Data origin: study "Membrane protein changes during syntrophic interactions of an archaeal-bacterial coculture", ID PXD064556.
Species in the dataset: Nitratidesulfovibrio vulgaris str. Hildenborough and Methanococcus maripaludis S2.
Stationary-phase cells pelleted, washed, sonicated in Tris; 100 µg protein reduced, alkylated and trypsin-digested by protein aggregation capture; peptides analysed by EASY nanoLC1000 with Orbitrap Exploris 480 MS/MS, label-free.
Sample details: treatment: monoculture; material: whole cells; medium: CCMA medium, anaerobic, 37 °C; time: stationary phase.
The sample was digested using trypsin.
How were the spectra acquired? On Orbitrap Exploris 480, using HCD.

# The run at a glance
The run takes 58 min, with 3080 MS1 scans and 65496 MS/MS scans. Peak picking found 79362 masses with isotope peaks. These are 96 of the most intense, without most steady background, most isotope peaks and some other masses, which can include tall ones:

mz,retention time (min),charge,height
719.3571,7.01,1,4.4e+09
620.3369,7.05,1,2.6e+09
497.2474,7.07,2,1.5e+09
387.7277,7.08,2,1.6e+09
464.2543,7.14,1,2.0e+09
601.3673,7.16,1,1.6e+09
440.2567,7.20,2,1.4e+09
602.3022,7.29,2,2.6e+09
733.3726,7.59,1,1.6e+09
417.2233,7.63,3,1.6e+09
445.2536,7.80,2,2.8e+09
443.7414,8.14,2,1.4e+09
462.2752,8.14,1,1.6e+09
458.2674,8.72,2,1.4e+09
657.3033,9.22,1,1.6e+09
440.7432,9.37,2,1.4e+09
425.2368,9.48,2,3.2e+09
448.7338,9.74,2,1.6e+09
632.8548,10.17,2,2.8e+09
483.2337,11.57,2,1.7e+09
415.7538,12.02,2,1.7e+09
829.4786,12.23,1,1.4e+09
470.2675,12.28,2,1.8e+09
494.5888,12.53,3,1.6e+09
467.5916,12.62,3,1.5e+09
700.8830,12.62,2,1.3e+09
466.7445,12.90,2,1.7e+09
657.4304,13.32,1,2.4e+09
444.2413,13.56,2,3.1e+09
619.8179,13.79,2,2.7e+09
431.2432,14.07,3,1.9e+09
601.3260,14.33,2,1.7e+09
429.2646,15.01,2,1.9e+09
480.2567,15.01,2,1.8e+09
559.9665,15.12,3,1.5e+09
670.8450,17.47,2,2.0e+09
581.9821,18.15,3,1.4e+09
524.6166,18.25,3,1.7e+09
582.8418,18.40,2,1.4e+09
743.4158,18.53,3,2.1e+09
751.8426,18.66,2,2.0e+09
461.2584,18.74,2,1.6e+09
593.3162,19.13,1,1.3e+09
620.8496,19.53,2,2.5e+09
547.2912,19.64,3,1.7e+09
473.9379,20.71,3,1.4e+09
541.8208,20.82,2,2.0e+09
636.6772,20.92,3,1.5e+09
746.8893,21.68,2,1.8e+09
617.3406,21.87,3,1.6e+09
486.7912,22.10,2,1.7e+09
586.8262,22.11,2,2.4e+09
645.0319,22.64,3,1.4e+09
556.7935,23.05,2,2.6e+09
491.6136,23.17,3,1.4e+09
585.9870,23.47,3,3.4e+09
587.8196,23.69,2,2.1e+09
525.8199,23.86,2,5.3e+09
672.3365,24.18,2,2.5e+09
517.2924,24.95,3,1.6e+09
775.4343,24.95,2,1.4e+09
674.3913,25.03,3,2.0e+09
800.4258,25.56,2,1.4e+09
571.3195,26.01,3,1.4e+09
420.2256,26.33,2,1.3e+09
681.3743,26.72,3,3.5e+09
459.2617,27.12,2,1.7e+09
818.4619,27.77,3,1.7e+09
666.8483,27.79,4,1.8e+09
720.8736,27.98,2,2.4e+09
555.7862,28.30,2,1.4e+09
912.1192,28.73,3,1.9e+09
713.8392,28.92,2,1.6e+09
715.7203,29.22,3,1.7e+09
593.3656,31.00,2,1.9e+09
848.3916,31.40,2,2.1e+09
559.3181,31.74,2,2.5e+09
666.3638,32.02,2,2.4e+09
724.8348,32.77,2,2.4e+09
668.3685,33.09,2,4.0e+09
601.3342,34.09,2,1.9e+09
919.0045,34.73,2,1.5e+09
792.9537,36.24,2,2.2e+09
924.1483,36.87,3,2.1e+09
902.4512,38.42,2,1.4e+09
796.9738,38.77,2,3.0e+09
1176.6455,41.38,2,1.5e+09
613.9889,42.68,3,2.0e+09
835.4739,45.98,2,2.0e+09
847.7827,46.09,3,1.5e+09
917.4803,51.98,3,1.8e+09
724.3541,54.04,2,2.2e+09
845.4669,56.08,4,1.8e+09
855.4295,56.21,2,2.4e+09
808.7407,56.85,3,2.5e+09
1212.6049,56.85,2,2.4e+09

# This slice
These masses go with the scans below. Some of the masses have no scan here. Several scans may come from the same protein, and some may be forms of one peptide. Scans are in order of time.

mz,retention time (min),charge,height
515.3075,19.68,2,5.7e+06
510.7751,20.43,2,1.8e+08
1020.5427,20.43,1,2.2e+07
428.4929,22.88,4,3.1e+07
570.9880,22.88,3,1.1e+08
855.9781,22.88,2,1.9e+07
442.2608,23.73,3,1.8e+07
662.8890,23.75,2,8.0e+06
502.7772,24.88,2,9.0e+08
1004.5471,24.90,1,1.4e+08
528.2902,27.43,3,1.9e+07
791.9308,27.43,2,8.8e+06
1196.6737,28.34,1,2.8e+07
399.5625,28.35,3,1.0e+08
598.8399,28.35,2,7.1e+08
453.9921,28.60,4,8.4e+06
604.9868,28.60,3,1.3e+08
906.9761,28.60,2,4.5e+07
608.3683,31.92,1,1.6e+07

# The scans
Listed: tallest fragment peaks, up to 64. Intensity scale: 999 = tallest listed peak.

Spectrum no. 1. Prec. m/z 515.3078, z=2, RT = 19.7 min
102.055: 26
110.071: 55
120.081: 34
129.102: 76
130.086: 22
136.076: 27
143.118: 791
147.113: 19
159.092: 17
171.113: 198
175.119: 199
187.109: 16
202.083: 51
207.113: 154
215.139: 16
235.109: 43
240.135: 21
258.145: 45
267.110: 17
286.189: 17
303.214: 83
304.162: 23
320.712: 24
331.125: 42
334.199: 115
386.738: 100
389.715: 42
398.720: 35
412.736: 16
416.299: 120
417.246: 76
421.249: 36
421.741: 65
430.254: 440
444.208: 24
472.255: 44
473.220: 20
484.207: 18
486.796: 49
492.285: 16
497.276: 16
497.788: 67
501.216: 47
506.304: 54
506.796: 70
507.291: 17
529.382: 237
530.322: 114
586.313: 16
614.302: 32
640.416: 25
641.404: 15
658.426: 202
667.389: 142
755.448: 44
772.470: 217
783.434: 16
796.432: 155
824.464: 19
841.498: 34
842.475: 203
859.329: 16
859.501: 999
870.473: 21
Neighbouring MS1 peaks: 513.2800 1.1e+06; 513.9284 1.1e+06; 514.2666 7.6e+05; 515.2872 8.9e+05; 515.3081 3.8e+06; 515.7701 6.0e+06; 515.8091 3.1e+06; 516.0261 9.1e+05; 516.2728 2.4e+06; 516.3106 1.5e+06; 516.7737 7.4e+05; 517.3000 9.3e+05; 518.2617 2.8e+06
Proposed sequence: GISNELIKR [99%]
From: peptidylprolyl isomerase (slyD, Q6LZQ2)
Fragment matches:
  102.055 imm(E)
  143.118 a2
  171.113 b2
  175.119 y1
  202.083 int(SN)
  240.135 b3-18
  258.145 b3
  286.189 y2-17
  303.214 y2
  320.712 y5-18^2+
  331.125 int(SNE)
  386.738 y6^2+
  416.299 y3
  421.249 y7-18^2+
  421.741 y7-17^2+
  430.254 y7^2+
  444.208 int(ISNE)
  484.207 b5-17
  486.796 y8^2+
  506.304 prec-18^2+
  506.796 prec-17^2+
  529.382 y4
  640.416 y5-18
  641.404 y5-17
  658.426 y5
  755.448 y6-17
  772.470 y6
  841.498 y7-18
  842.475 y7-17
  859.501 y7

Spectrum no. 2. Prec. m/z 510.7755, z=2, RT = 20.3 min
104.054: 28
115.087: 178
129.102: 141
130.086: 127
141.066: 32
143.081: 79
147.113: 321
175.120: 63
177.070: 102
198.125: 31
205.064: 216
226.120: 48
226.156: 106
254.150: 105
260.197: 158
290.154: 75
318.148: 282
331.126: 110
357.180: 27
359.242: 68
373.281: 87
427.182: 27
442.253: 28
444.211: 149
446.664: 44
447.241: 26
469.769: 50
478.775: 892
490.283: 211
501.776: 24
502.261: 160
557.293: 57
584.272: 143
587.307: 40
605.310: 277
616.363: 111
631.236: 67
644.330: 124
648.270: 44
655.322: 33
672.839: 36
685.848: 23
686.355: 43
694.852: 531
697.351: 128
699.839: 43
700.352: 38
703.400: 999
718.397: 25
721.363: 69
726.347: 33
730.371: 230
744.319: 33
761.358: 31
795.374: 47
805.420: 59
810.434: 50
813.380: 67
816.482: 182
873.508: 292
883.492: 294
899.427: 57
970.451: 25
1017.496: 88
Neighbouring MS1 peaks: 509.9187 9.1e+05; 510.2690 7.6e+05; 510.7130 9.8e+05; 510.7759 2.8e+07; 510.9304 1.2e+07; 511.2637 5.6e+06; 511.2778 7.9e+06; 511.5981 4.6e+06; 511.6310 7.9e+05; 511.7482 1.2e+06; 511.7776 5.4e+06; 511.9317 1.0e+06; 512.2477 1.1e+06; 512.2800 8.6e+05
Proposed sequence: M[+15.9949]GISNELIK [99%]
From: peptidylprolyl isomerase (slyD, Q6LZQ2)
Fragment matches:
  104.054 imm(M)
  129.102 y1-18
  130.086 y1-17
  141.066 b2-64
  147.113 y1
  177.070 a2
  205.064 b2
  254.150 b3-64
  260.197 y2
  290.154 a3
  318.148 b3
  331.126 int(SNE)
  357.180 int(NEL)
  373.281 y3
  444.211 int(ISNE)
  478.775 prec-64^2+
  502.261 prec-17^2+
  584.272 b6-64
  616.363 y5
  631.236 b6-17
  648.270 b6
  697.351 b7-64
  703.400 y6
  744.319 b7-17
  761.358 b7
  810.434 b8-64
  816.482 y7
  873.508 y8

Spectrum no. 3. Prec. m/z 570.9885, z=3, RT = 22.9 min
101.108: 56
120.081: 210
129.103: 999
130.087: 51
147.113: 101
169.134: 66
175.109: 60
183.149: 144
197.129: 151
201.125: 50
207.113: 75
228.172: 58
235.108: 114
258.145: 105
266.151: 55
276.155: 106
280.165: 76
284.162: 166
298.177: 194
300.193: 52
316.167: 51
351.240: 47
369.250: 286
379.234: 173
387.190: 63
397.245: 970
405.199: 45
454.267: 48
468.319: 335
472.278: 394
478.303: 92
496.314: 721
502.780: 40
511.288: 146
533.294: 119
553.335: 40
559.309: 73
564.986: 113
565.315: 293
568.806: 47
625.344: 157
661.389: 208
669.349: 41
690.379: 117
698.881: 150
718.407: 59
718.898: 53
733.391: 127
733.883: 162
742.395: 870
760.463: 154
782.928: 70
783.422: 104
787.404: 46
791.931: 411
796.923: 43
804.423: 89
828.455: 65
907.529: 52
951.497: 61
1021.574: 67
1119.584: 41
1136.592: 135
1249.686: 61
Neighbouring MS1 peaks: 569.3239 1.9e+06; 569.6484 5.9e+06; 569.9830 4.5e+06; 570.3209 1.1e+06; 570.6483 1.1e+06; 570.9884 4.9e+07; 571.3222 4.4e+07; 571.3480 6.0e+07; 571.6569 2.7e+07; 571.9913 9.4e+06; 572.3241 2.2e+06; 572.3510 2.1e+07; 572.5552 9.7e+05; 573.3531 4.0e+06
Proposed sequence: KVSFIDNFVKKEEK [99%]
From: peptidylprolyl isomerase (slyD, Q6LZQ2)
Fragment matches:
  101.108 a1
  120.081 imm(F)
  129.103 y1-18
  130.087 y1-17
  147.113 y1
  207.113 int(SF-28)
  228.172 b2
  235.108 int(SF)
  258.145 y2-18
  276.155 y2
  298.177 b3-17
  387.190 y3-18
  405.199 y3
  454.267 y7^2+
  502.780 y8-17^2+
  511.288 y8^2+
  533.294 y4
  564.986 prec-18^3+
  565.315 prec-17^3+
  568.806 y9^2+
  625.344 y10^2+
  661.389 y5
  690.379 b6
  698.881 y11^2+
  718.407 b12^2+
  733.391 y12-18^2+
  733.883 y12-17^2+
  742.395 y12^2+
  760.463 y6
  782.928 b13^2+
  783.422 y13-17^2+
  787.404 b7-17
  791.931 y13^2+
  804.423 b7
  907.529 y7
  951.497 b8
  1021.574 y8
  1119.584 y9-17
  1136.592 y9
  1249.686 y10

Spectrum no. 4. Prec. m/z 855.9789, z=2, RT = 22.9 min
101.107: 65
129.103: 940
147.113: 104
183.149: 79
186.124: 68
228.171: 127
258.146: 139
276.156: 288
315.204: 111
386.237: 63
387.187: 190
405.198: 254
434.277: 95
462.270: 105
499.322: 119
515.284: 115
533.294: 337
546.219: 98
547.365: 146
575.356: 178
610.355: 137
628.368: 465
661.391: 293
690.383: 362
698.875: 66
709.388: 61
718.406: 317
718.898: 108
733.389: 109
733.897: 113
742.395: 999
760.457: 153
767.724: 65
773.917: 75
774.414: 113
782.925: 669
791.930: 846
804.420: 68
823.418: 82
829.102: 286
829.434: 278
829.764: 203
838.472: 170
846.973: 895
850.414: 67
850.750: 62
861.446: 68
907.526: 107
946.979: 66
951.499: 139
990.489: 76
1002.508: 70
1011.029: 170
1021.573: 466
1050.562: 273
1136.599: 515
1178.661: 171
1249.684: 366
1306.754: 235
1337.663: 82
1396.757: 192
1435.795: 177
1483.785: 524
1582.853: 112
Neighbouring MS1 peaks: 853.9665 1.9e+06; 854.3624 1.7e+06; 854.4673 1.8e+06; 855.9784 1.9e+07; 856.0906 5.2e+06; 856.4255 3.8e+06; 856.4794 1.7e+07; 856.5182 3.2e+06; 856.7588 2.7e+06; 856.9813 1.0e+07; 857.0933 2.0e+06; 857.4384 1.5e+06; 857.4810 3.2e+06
Same neutral mass as scan 3, at another charge and at about the same time. The peaks in common include scan 3's y6, y7, y8, y9, y10, y11^2+, y12^2+ and y13^2+.
Proposed sequence: KVSFIDNFVKKEEK [99%]
From: peptidylprolyl isomerase (slyD, Q6LZQ2)
Fragment matches:
  101.107 a1
  129.103 y1-18
  147.113 y1
  228.171 b2
  258.146 y2-18
  276.156 y2
  315.204 b3
  387.187 y3-18
  405.198 y3
  434.277 a4
  462.270 b4
  515.284 y4-18
  533.294 y4
  547.365 a5
  575.356 b5
  661.391 y5
  690.383 b6
  698.875 y11^2+
  718.406 b12^2+
  733.389 y12-18^2+
  733.897 y12-18^2+ iso1
  742.395 y12^2+
  760.457 y6
  773.917 b13-18^2+
  774.414 b13-17^2+
  782.925 b13^2+
  791.930 y13^2+
  804.420 b7
  846.973 prec-18^2+
  907.526 y7
  951.499 b8
  1021.573 y8
  1050.562 b9
  1136.599 y9
  1178.661 b10
  1249.684 y10
  1306.754 b11
  1396.757 y11
  1435.795 b12
  1483.785 y12
  1582.853 y13

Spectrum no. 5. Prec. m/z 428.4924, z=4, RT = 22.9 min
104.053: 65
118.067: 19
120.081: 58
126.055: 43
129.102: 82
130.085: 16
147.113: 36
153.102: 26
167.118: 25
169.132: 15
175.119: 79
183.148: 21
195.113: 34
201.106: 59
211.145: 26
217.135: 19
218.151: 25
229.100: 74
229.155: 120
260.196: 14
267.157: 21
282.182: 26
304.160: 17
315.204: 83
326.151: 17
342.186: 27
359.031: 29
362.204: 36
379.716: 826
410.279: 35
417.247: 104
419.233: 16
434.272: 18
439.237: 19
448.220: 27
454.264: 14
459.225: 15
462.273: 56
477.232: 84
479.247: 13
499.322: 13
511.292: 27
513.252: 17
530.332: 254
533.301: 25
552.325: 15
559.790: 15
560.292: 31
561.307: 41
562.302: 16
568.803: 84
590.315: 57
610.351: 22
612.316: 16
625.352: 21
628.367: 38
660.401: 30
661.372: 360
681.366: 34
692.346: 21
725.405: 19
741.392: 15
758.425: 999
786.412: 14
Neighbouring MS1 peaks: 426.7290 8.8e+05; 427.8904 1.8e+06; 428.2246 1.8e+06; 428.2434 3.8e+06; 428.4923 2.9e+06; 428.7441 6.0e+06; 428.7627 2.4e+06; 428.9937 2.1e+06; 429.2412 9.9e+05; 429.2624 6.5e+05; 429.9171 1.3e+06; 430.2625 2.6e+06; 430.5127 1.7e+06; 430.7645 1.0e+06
The same neutral mass as scan 4, at another charge and at about the same time. Recurring here: scan 4's b3, b4, y1 and y4.
Proposed sequence: KVSFIDNFVKKEEK [90%]
From: peptidylprolyl isomerase (slyD, Q6LZQ2)
Fragment matches:
  120.081 imm(F)
  129.102 y1-18
  130.085 y1-17
  147.113 y1
  211.145 b2-17
  315.204 b3
  454.264 y7^2+
  462.273 b4
  511.292 y8^2+
  533.301 y4
  559.790 y9-18^2+
  560.292 y9-17^2+
  568.803 y9^2+
  625.352 y10^2+
  786.412 b7-18

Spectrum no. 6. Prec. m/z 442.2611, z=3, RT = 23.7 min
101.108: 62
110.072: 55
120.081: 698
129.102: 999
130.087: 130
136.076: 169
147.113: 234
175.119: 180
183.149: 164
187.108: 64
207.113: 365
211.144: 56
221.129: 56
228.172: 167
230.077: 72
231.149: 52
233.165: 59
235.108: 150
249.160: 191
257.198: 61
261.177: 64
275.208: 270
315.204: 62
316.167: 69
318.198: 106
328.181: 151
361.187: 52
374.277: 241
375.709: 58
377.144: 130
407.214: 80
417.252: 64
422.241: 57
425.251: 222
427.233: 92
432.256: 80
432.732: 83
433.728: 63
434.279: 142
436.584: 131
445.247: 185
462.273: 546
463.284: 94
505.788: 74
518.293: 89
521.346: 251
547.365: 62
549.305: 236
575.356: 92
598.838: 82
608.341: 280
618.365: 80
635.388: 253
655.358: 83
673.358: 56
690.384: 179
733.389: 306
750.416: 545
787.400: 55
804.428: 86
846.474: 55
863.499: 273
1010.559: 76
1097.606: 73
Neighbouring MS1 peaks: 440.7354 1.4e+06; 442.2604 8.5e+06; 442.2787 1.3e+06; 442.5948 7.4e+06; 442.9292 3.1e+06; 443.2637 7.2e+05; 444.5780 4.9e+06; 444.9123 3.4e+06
Against scan 5, this peptide measures about 386.18 Da lighter. Shared peaks include scan 5's b3, b4 and y1. Shifted by that mass, divided by the ion's charge: scan 5's y7^2+ to 261.177 (y4^2+ here), y8^2+ to 318.198 (y5^2+ here), y9^2+ to 375.709 (y6^2+ here), y10^2+ to 432.256 (y7^2+ here).
Proposed sequence: KVSFIDNFVKK [99%]
From: peptidylprolyl isomerase (slyD, Q6LZQ2)
Fragment matches:
  101.108 a1
  120.081 imm(F)
  129.102 y1-18
  130.087 y1-17
  147.113 y1
  187.108 int(VS)
  207.113 int(SF-28)
  211.144 b2-17
  228.172 b2
  230.077 int(DN)
  235.108 int(SF)
  257.198 y2-18
  261.177 y4^2+
  275.208 y2
  315.204 b3
  318.198 y5^2+
  361.187 int(NFV)
  374.277 y3
  375.709 y6^2+
  377.144 int(DNF)
  432.256 y7^2+
  434.279 a4
  436.584 prec-17^3+
  445.247 b4-17
  462.273 b4
  505.788 y8^2+
  521.346 y4
  547.365 a5
  549.305 y9^2+
  575.356 b5
  598.838 y10^2+
  618.365 y5-17
  635.388 y5
  673.358 b6-17
  690.384 b6
  733.389 y6-17
  750.416 y6
  787.400 b7-17
  804.428 b7
  846.474 y7-17
  863.499 y7
  1010.559 y8
  1097.606 y9

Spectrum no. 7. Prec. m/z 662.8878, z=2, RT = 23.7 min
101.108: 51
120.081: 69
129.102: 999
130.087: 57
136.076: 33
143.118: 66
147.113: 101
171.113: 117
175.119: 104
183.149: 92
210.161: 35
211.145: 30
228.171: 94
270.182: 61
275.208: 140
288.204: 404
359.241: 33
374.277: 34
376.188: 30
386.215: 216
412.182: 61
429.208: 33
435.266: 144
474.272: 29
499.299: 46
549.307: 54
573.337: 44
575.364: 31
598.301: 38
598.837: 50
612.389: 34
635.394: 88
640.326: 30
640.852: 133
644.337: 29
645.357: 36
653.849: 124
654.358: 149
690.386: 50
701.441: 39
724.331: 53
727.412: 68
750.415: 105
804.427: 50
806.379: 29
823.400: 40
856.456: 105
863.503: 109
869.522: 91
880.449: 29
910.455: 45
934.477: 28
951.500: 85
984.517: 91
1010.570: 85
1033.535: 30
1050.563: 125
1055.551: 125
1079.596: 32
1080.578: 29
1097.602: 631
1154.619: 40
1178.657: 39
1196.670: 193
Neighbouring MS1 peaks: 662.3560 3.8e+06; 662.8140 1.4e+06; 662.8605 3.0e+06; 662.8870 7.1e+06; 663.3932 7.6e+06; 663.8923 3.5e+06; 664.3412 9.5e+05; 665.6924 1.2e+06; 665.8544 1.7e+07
The same neutral mass as scan 6, in a different charge state and at about the same time. The peaks in common include scan 6's y3, y5, y6, y7, y8, y9, y9^2+ and y10^2+.
Proposed sequence: KVSFIDNFVKK [99%]
From: peptidylprolyl isomerase (slyD, Q6LZQ2)
Fragment matches:
  101.108 a1
  120.081 imm(F)
  129.102 y1-18
  130.087 y1-17
  147.113 y1
  210.161 b2-18
  211.145 b2-17
  228.171 b2
  275.208 y2
  374.277 y3
  376.188 int(FID)
  549.307 y9^2+
  598.837 y10^2+
  635.394 y5
  690.386 b6
  750.415 y6
  804.427 b7
  863.503 y7
  934.477 b8-17
  951.500 b8
  1010.570 y8
  1033.535 b9-17
  1050.563 b9
  1079.596 y9-18
  1080.578 y9-17
  1097.602 y9
  1178.657 b10
  1196.670 y10
Probably mixed in: AVVAQEDLIPNR, charge 2, m/z 662.87; its peaks: b2 171.113, y1 175.119, b3 270.182, y3 386.215, y4 499.299, y6 727.412, y7 856.456, y8 984.517, y9 1055.551, y10 1154.619

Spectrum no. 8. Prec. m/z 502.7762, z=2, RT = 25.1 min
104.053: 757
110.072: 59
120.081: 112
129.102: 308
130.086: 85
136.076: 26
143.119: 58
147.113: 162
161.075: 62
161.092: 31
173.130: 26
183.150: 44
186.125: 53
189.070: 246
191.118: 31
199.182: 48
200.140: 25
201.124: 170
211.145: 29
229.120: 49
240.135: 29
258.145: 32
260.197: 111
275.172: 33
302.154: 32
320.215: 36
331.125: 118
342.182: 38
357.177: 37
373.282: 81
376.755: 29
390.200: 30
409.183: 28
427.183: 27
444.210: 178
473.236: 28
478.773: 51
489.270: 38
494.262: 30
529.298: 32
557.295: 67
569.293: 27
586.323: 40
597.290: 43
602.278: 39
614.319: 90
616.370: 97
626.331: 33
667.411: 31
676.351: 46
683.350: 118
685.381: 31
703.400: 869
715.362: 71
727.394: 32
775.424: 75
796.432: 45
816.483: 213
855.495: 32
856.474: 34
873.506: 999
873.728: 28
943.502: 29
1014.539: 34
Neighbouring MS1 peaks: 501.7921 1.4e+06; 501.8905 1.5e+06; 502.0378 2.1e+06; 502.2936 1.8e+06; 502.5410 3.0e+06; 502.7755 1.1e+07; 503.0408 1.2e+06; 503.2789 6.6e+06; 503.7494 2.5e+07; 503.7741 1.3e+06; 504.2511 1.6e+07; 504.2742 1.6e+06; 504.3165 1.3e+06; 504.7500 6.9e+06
Compared with scan 2, the neutral mass is about 16.00 Da lighter. Recurring here: scan 2's y1, y2, y3, y5, y6, y7 and y8. Moved by the same mass: scan 2's b2 to 189.070, b3 to 302.154.
Proposed sequence: MGISNELIK [99%]
From: peptidylprolyl isomerase (slyD, Q6LZQ2)
Fragment matches:
  104.053 imm(M)
  129.102 y1-18
  130.086 y1-17
  147.113 y1
  161.075 a2
  173.130 int(IS-28)
  189.070 b2
  201.124 int(IS)
  240.135 int(GIS-18)
  258.145 int(GIS)
  260.197 y2
  302.154 b3
  331.125 int(SNE)
  357.177 int(NEL)
  373.282 y3
  444.210 int(ISNE)
  494.262 prec-17^2+
  616.370 y5
  703.400 y6
  816.483 y7
  855.495 y8-18
  856.474 y8-17
  873.506 y8

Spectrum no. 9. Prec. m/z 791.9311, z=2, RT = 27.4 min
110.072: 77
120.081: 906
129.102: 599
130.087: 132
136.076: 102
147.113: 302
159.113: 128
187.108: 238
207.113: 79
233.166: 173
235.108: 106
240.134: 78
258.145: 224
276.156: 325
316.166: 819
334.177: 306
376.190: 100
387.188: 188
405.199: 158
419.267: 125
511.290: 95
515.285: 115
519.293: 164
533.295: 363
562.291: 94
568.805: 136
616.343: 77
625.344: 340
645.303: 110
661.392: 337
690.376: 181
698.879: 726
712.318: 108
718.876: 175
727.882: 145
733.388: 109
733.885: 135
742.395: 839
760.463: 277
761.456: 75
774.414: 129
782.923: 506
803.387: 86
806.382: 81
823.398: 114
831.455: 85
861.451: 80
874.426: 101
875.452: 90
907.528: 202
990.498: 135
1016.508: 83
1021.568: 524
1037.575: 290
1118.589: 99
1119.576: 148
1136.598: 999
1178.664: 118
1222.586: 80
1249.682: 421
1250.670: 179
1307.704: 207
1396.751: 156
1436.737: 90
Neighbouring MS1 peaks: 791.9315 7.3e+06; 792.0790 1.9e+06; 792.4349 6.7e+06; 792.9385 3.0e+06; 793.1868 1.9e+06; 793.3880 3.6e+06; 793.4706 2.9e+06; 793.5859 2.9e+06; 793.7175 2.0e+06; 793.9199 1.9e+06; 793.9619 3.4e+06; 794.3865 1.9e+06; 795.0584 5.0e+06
Relative to scan 5, this peptide measures about 128.09 Da lighter. The peaks in common include scan 5's y1, y4, y8^2+, y9^2+ and y10^2+. Moved by the same mass: that scan's b3 to 187.108 (b2 here), b4 to 334.177 (b3 here).
Proposed sequence: VSFIDNFVKKEEK [99%]
From: peptidylprolyl isomerase (slyD, Q6LZQ2)
Fragment matches:
  120.081 imm(F)
  129.102 y1-18
  130.087 y1-17
  147.113 y1
  159.113 a2
  187.108 b2
  207.113 int(SF-28)
  235.108 int(SF)
  258.145 y2-18
  276.156 y2
  316.166 b3-18
  334.177 b3
  376.190 int(FID)
  387.188 y3-18
  405.199 y3
  511.290 y8^2+
  515.285 y4-18
  533.295 y4
  562.291 b5
  568.805 y9^2+
  616.343 y10-18^2+
  625.344 y10^2+
  661.392 y5
  698.879 y11^2+
  718.876 b12^2+
  733.388 y12-18^2+
  733.885 y12-17^2+
  742.395 y12^2+
  760.463 y6
  782.923 prec-18^2+
  806.382 b7-17
  823.398 b7
  907.528 y7
  1021.568 y8
  1118.589 y9-18
  1119.576 y9-17
  1136.598 y9
  1178.664 b10
  1249.682 y10
  1307.704 b11
  1396.751 y11
  1436.737 b12

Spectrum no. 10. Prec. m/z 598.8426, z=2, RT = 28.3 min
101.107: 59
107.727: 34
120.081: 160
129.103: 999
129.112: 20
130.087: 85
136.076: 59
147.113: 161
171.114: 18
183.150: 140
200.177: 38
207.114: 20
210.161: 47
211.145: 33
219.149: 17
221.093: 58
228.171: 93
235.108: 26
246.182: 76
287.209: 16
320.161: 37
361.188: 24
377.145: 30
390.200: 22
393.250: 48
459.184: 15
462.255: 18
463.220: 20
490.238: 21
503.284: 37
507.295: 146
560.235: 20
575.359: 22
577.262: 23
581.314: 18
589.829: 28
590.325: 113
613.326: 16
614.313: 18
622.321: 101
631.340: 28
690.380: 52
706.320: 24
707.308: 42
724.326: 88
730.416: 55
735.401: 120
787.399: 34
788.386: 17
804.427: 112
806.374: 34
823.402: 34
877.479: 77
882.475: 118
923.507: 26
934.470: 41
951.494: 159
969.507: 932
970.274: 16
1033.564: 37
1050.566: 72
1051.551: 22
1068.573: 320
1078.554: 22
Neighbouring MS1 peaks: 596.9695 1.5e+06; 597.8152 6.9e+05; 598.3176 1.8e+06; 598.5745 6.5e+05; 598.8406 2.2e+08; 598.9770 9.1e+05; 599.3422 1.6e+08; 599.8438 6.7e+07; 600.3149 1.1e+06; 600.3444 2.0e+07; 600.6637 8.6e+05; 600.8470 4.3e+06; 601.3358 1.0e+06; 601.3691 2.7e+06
Relative to scan 7, this peptide measures about 128.09 Da lighter. Shared peaks include that scan's b2, b6, b7, b8, b9 and y1. Shifted by that mass: that scan's y3 to 246.182 (y2 here), y5 to 507.295 (y4 here), y6 to 622.321 (y5 here), y7 to 735.401 (y6 here), y8 to 882.475 (y7 here).
Proposed sequence: KVSFIDNFVK [99%]
From: peptidylprolyl isomerase (slyD, Q6LZQ2)
Fragment matches:
  101.107 a1
  120.081 imm(F)
  129.103 y1-18
  130.087 y1-17
  147.113 y1
  200.177 a2
  207.114 int(SF-28)
  210.161 b2-18
  211.145 b2-17
  228.171 b2
  235.108 int(SF)
  246.182 y2
  287.209 a3
  361.188 int(NFV)
  377.145 int(DNF)
  393.250 y3
  463.220 int(SFID)
  507.295 y4
  575.359 b5
  589.829 prec-18^2+
  590.325 prec-17^2+
  622.321 y5
  690.380 b6
  735.401 y6
  787.399 b7-17
  804.427 b7
  882.475 y7
  923.507 a8
  934.470 b8-17
  951.494 b8
  969.507 y8
  1050.566 b9
  1051.551 y9-17
  1068.573 y9

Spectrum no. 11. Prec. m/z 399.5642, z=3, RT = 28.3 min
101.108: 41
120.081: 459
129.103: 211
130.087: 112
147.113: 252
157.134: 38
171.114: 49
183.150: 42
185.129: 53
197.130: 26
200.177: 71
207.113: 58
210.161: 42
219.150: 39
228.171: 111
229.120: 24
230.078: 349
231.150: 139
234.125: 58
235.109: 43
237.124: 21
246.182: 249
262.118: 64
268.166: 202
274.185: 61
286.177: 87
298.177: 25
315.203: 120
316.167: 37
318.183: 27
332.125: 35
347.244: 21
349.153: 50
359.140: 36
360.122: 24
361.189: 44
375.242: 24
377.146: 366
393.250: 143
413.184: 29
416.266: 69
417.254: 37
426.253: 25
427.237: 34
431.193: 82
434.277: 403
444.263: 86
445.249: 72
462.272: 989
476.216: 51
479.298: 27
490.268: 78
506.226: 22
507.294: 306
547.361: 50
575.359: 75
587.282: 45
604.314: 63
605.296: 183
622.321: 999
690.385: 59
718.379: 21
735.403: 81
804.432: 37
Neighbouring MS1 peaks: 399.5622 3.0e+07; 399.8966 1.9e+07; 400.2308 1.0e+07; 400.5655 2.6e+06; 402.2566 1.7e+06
The same neutral mass as scan 10, in a different charge state and at about the same time. Shared peaks include scan 10's b6, b7, y1, y2, y3, y4, y5 and y6.
Proposed sequence: KVSFIDNFVK [99%]
From: peptidylprolyl isomerase (slyD, Q6LZQ2)
Fragment matches:
  101.108 a1
  120.081 imm(F)
  129.103 y1-18
  130.087 y1-17
  147.113 y1
  197.130 y3^2+
  200.177 a2
  207.113 int(SF-28)
  210.161 b2-18
  228.171 b2
  229.120 int(ID)
  230.078 int(DN)
  234.125 int(NF-28)
  235.109 int(SF)
  246.182 y2
  262.118 int(NF)
  298.177 b3-17
  315.203 b3
  361.189 int(NFV)
  375.242 y3-18
  377.146 int(DNF)
  393.250 y3
  434.277 a4
  444.263 b4-18
  445.249 b4-17
  462.272 b4
  476.216 int(DNFV)
  490.268 y4-17
  507.294 y4
  547.361 a5
  575.359 b5
  604.314 y5-18
  605.296 y5-17
  622.321 y5
  690.385 b6
  718.379 y6-17
  735.403 y6
  804.432 b7

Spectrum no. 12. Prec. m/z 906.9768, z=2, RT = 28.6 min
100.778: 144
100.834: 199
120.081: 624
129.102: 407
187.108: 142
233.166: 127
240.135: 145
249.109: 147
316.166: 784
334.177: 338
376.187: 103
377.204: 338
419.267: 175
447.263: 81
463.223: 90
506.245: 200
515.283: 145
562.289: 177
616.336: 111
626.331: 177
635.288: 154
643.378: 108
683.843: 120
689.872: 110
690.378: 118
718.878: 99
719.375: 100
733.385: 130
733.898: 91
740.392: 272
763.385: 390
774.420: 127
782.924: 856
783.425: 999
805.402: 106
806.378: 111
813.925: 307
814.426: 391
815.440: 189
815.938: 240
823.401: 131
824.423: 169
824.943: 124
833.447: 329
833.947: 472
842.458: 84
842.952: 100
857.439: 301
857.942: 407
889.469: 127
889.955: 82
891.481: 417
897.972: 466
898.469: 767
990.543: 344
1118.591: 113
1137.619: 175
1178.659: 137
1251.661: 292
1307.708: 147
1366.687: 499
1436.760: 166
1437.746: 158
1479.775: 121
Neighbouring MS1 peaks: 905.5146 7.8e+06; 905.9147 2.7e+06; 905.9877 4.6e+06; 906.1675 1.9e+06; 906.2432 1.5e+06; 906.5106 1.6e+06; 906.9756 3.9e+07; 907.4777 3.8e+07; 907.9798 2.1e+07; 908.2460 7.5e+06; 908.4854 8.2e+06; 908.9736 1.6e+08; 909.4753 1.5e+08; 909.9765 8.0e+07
Relative to scan 9, this peptide measures about 230.09 Da heavier. The peaks in common include that scan's b2, b3, b5, b7, b10, b11 and b12^2+. Moved by the same mass: scan 9's y1 to 377.204 (y3 here), y2 to 506.245 (y4 here), y3 to 635.288 (y5 here), y4 to 763.385 (y6 here), y5 to 891.481 (y7 here).
Proposed sequence: VSFIDNFVKKEEKTE [99%]
From: peptidylprolyl isomerase (slyD, Q6LZQ2)
Fragment matches:
  120.081 imm(F)
  187.108 b2
  249.109 y2
  316.166 b3-18
  334.177 b3
  376.187 int(FID)
  377.204 y3
  419.267 a4
  447.263 b4
  463.223 int(SFID)
  506.245 y4
  515.283 int(KKEE)
  562.289 b5
  626.331 y10^2+
  635.288 y5
  683.843 y11^2+
  718.878 b12^2+
  719.375 b12^2+ iso1
  740.392 y12^2+
  763.385 y6
  782.924 b13^2+
  783.425 b13^2+ iso1
  806.378 b7-17
  813.925 y13^2+
  814.426 y13^2+ iso1
  823.401 b7
  824.943 b14-17^2+
  833.447 b14^2+
  833.947 b14^2+ iso1
  857.439 y14^2+
  857.942 y14^2+ iso1
  891.481 y7
  897.972 prec-18^2+
  898.469 prec-17^2+
  990.543 y8
  1137.619 y9
  1178.659 b10
  1251.661 y10
  1307.708 b11
  1366.687 y11
  1479.775 y12

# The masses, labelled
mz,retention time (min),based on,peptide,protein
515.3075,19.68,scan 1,GISNELIKR,slyD
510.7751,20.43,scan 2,M[+15.9949]GISNELIK,slyD
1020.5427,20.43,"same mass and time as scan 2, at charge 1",M[+15.9949]GISNELIK,slyD
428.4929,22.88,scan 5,KVSFIDNFVKKEEK,slyD
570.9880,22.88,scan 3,KVSFIDNFVKKEEK,slyD
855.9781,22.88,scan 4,KVSFIDNFVKKEEK,slyD
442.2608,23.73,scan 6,KVSFIDNFVKK,slyD
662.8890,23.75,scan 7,KVSFIDNFVKK,slyD
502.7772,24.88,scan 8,MGISNELIK,slyD
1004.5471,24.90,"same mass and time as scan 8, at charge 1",MGISNELIK,slyD
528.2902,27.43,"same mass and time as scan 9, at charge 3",VSFIDNFVKKEEK,slyD
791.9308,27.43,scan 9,VSFIDNFVKKEEK,slyD
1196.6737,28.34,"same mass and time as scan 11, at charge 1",KVSFIDNFVK,slyD
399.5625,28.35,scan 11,KVSFIDNFVK,slyD
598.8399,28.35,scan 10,KVSFIDNFVK,slyD
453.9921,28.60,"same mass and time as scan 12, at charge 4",VSFIDNFVKKEEKTE,slyD
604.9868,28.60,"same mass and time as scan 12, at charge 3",VSFIDNFVKKEEKTE,slyD
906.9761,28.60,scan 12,VSFIDNFVKKEEKTE,slyD
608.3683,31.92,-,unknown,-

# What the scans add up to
- Scans 1, 2, 3, 4, 5, 6, 7, 8, 9, 10, 11 and 12: 7 peptides of peptidylprolyl isomerase (slyD, Q6LZQ2). These scans cover residues 199-208 and 213-228 of its 228 residues.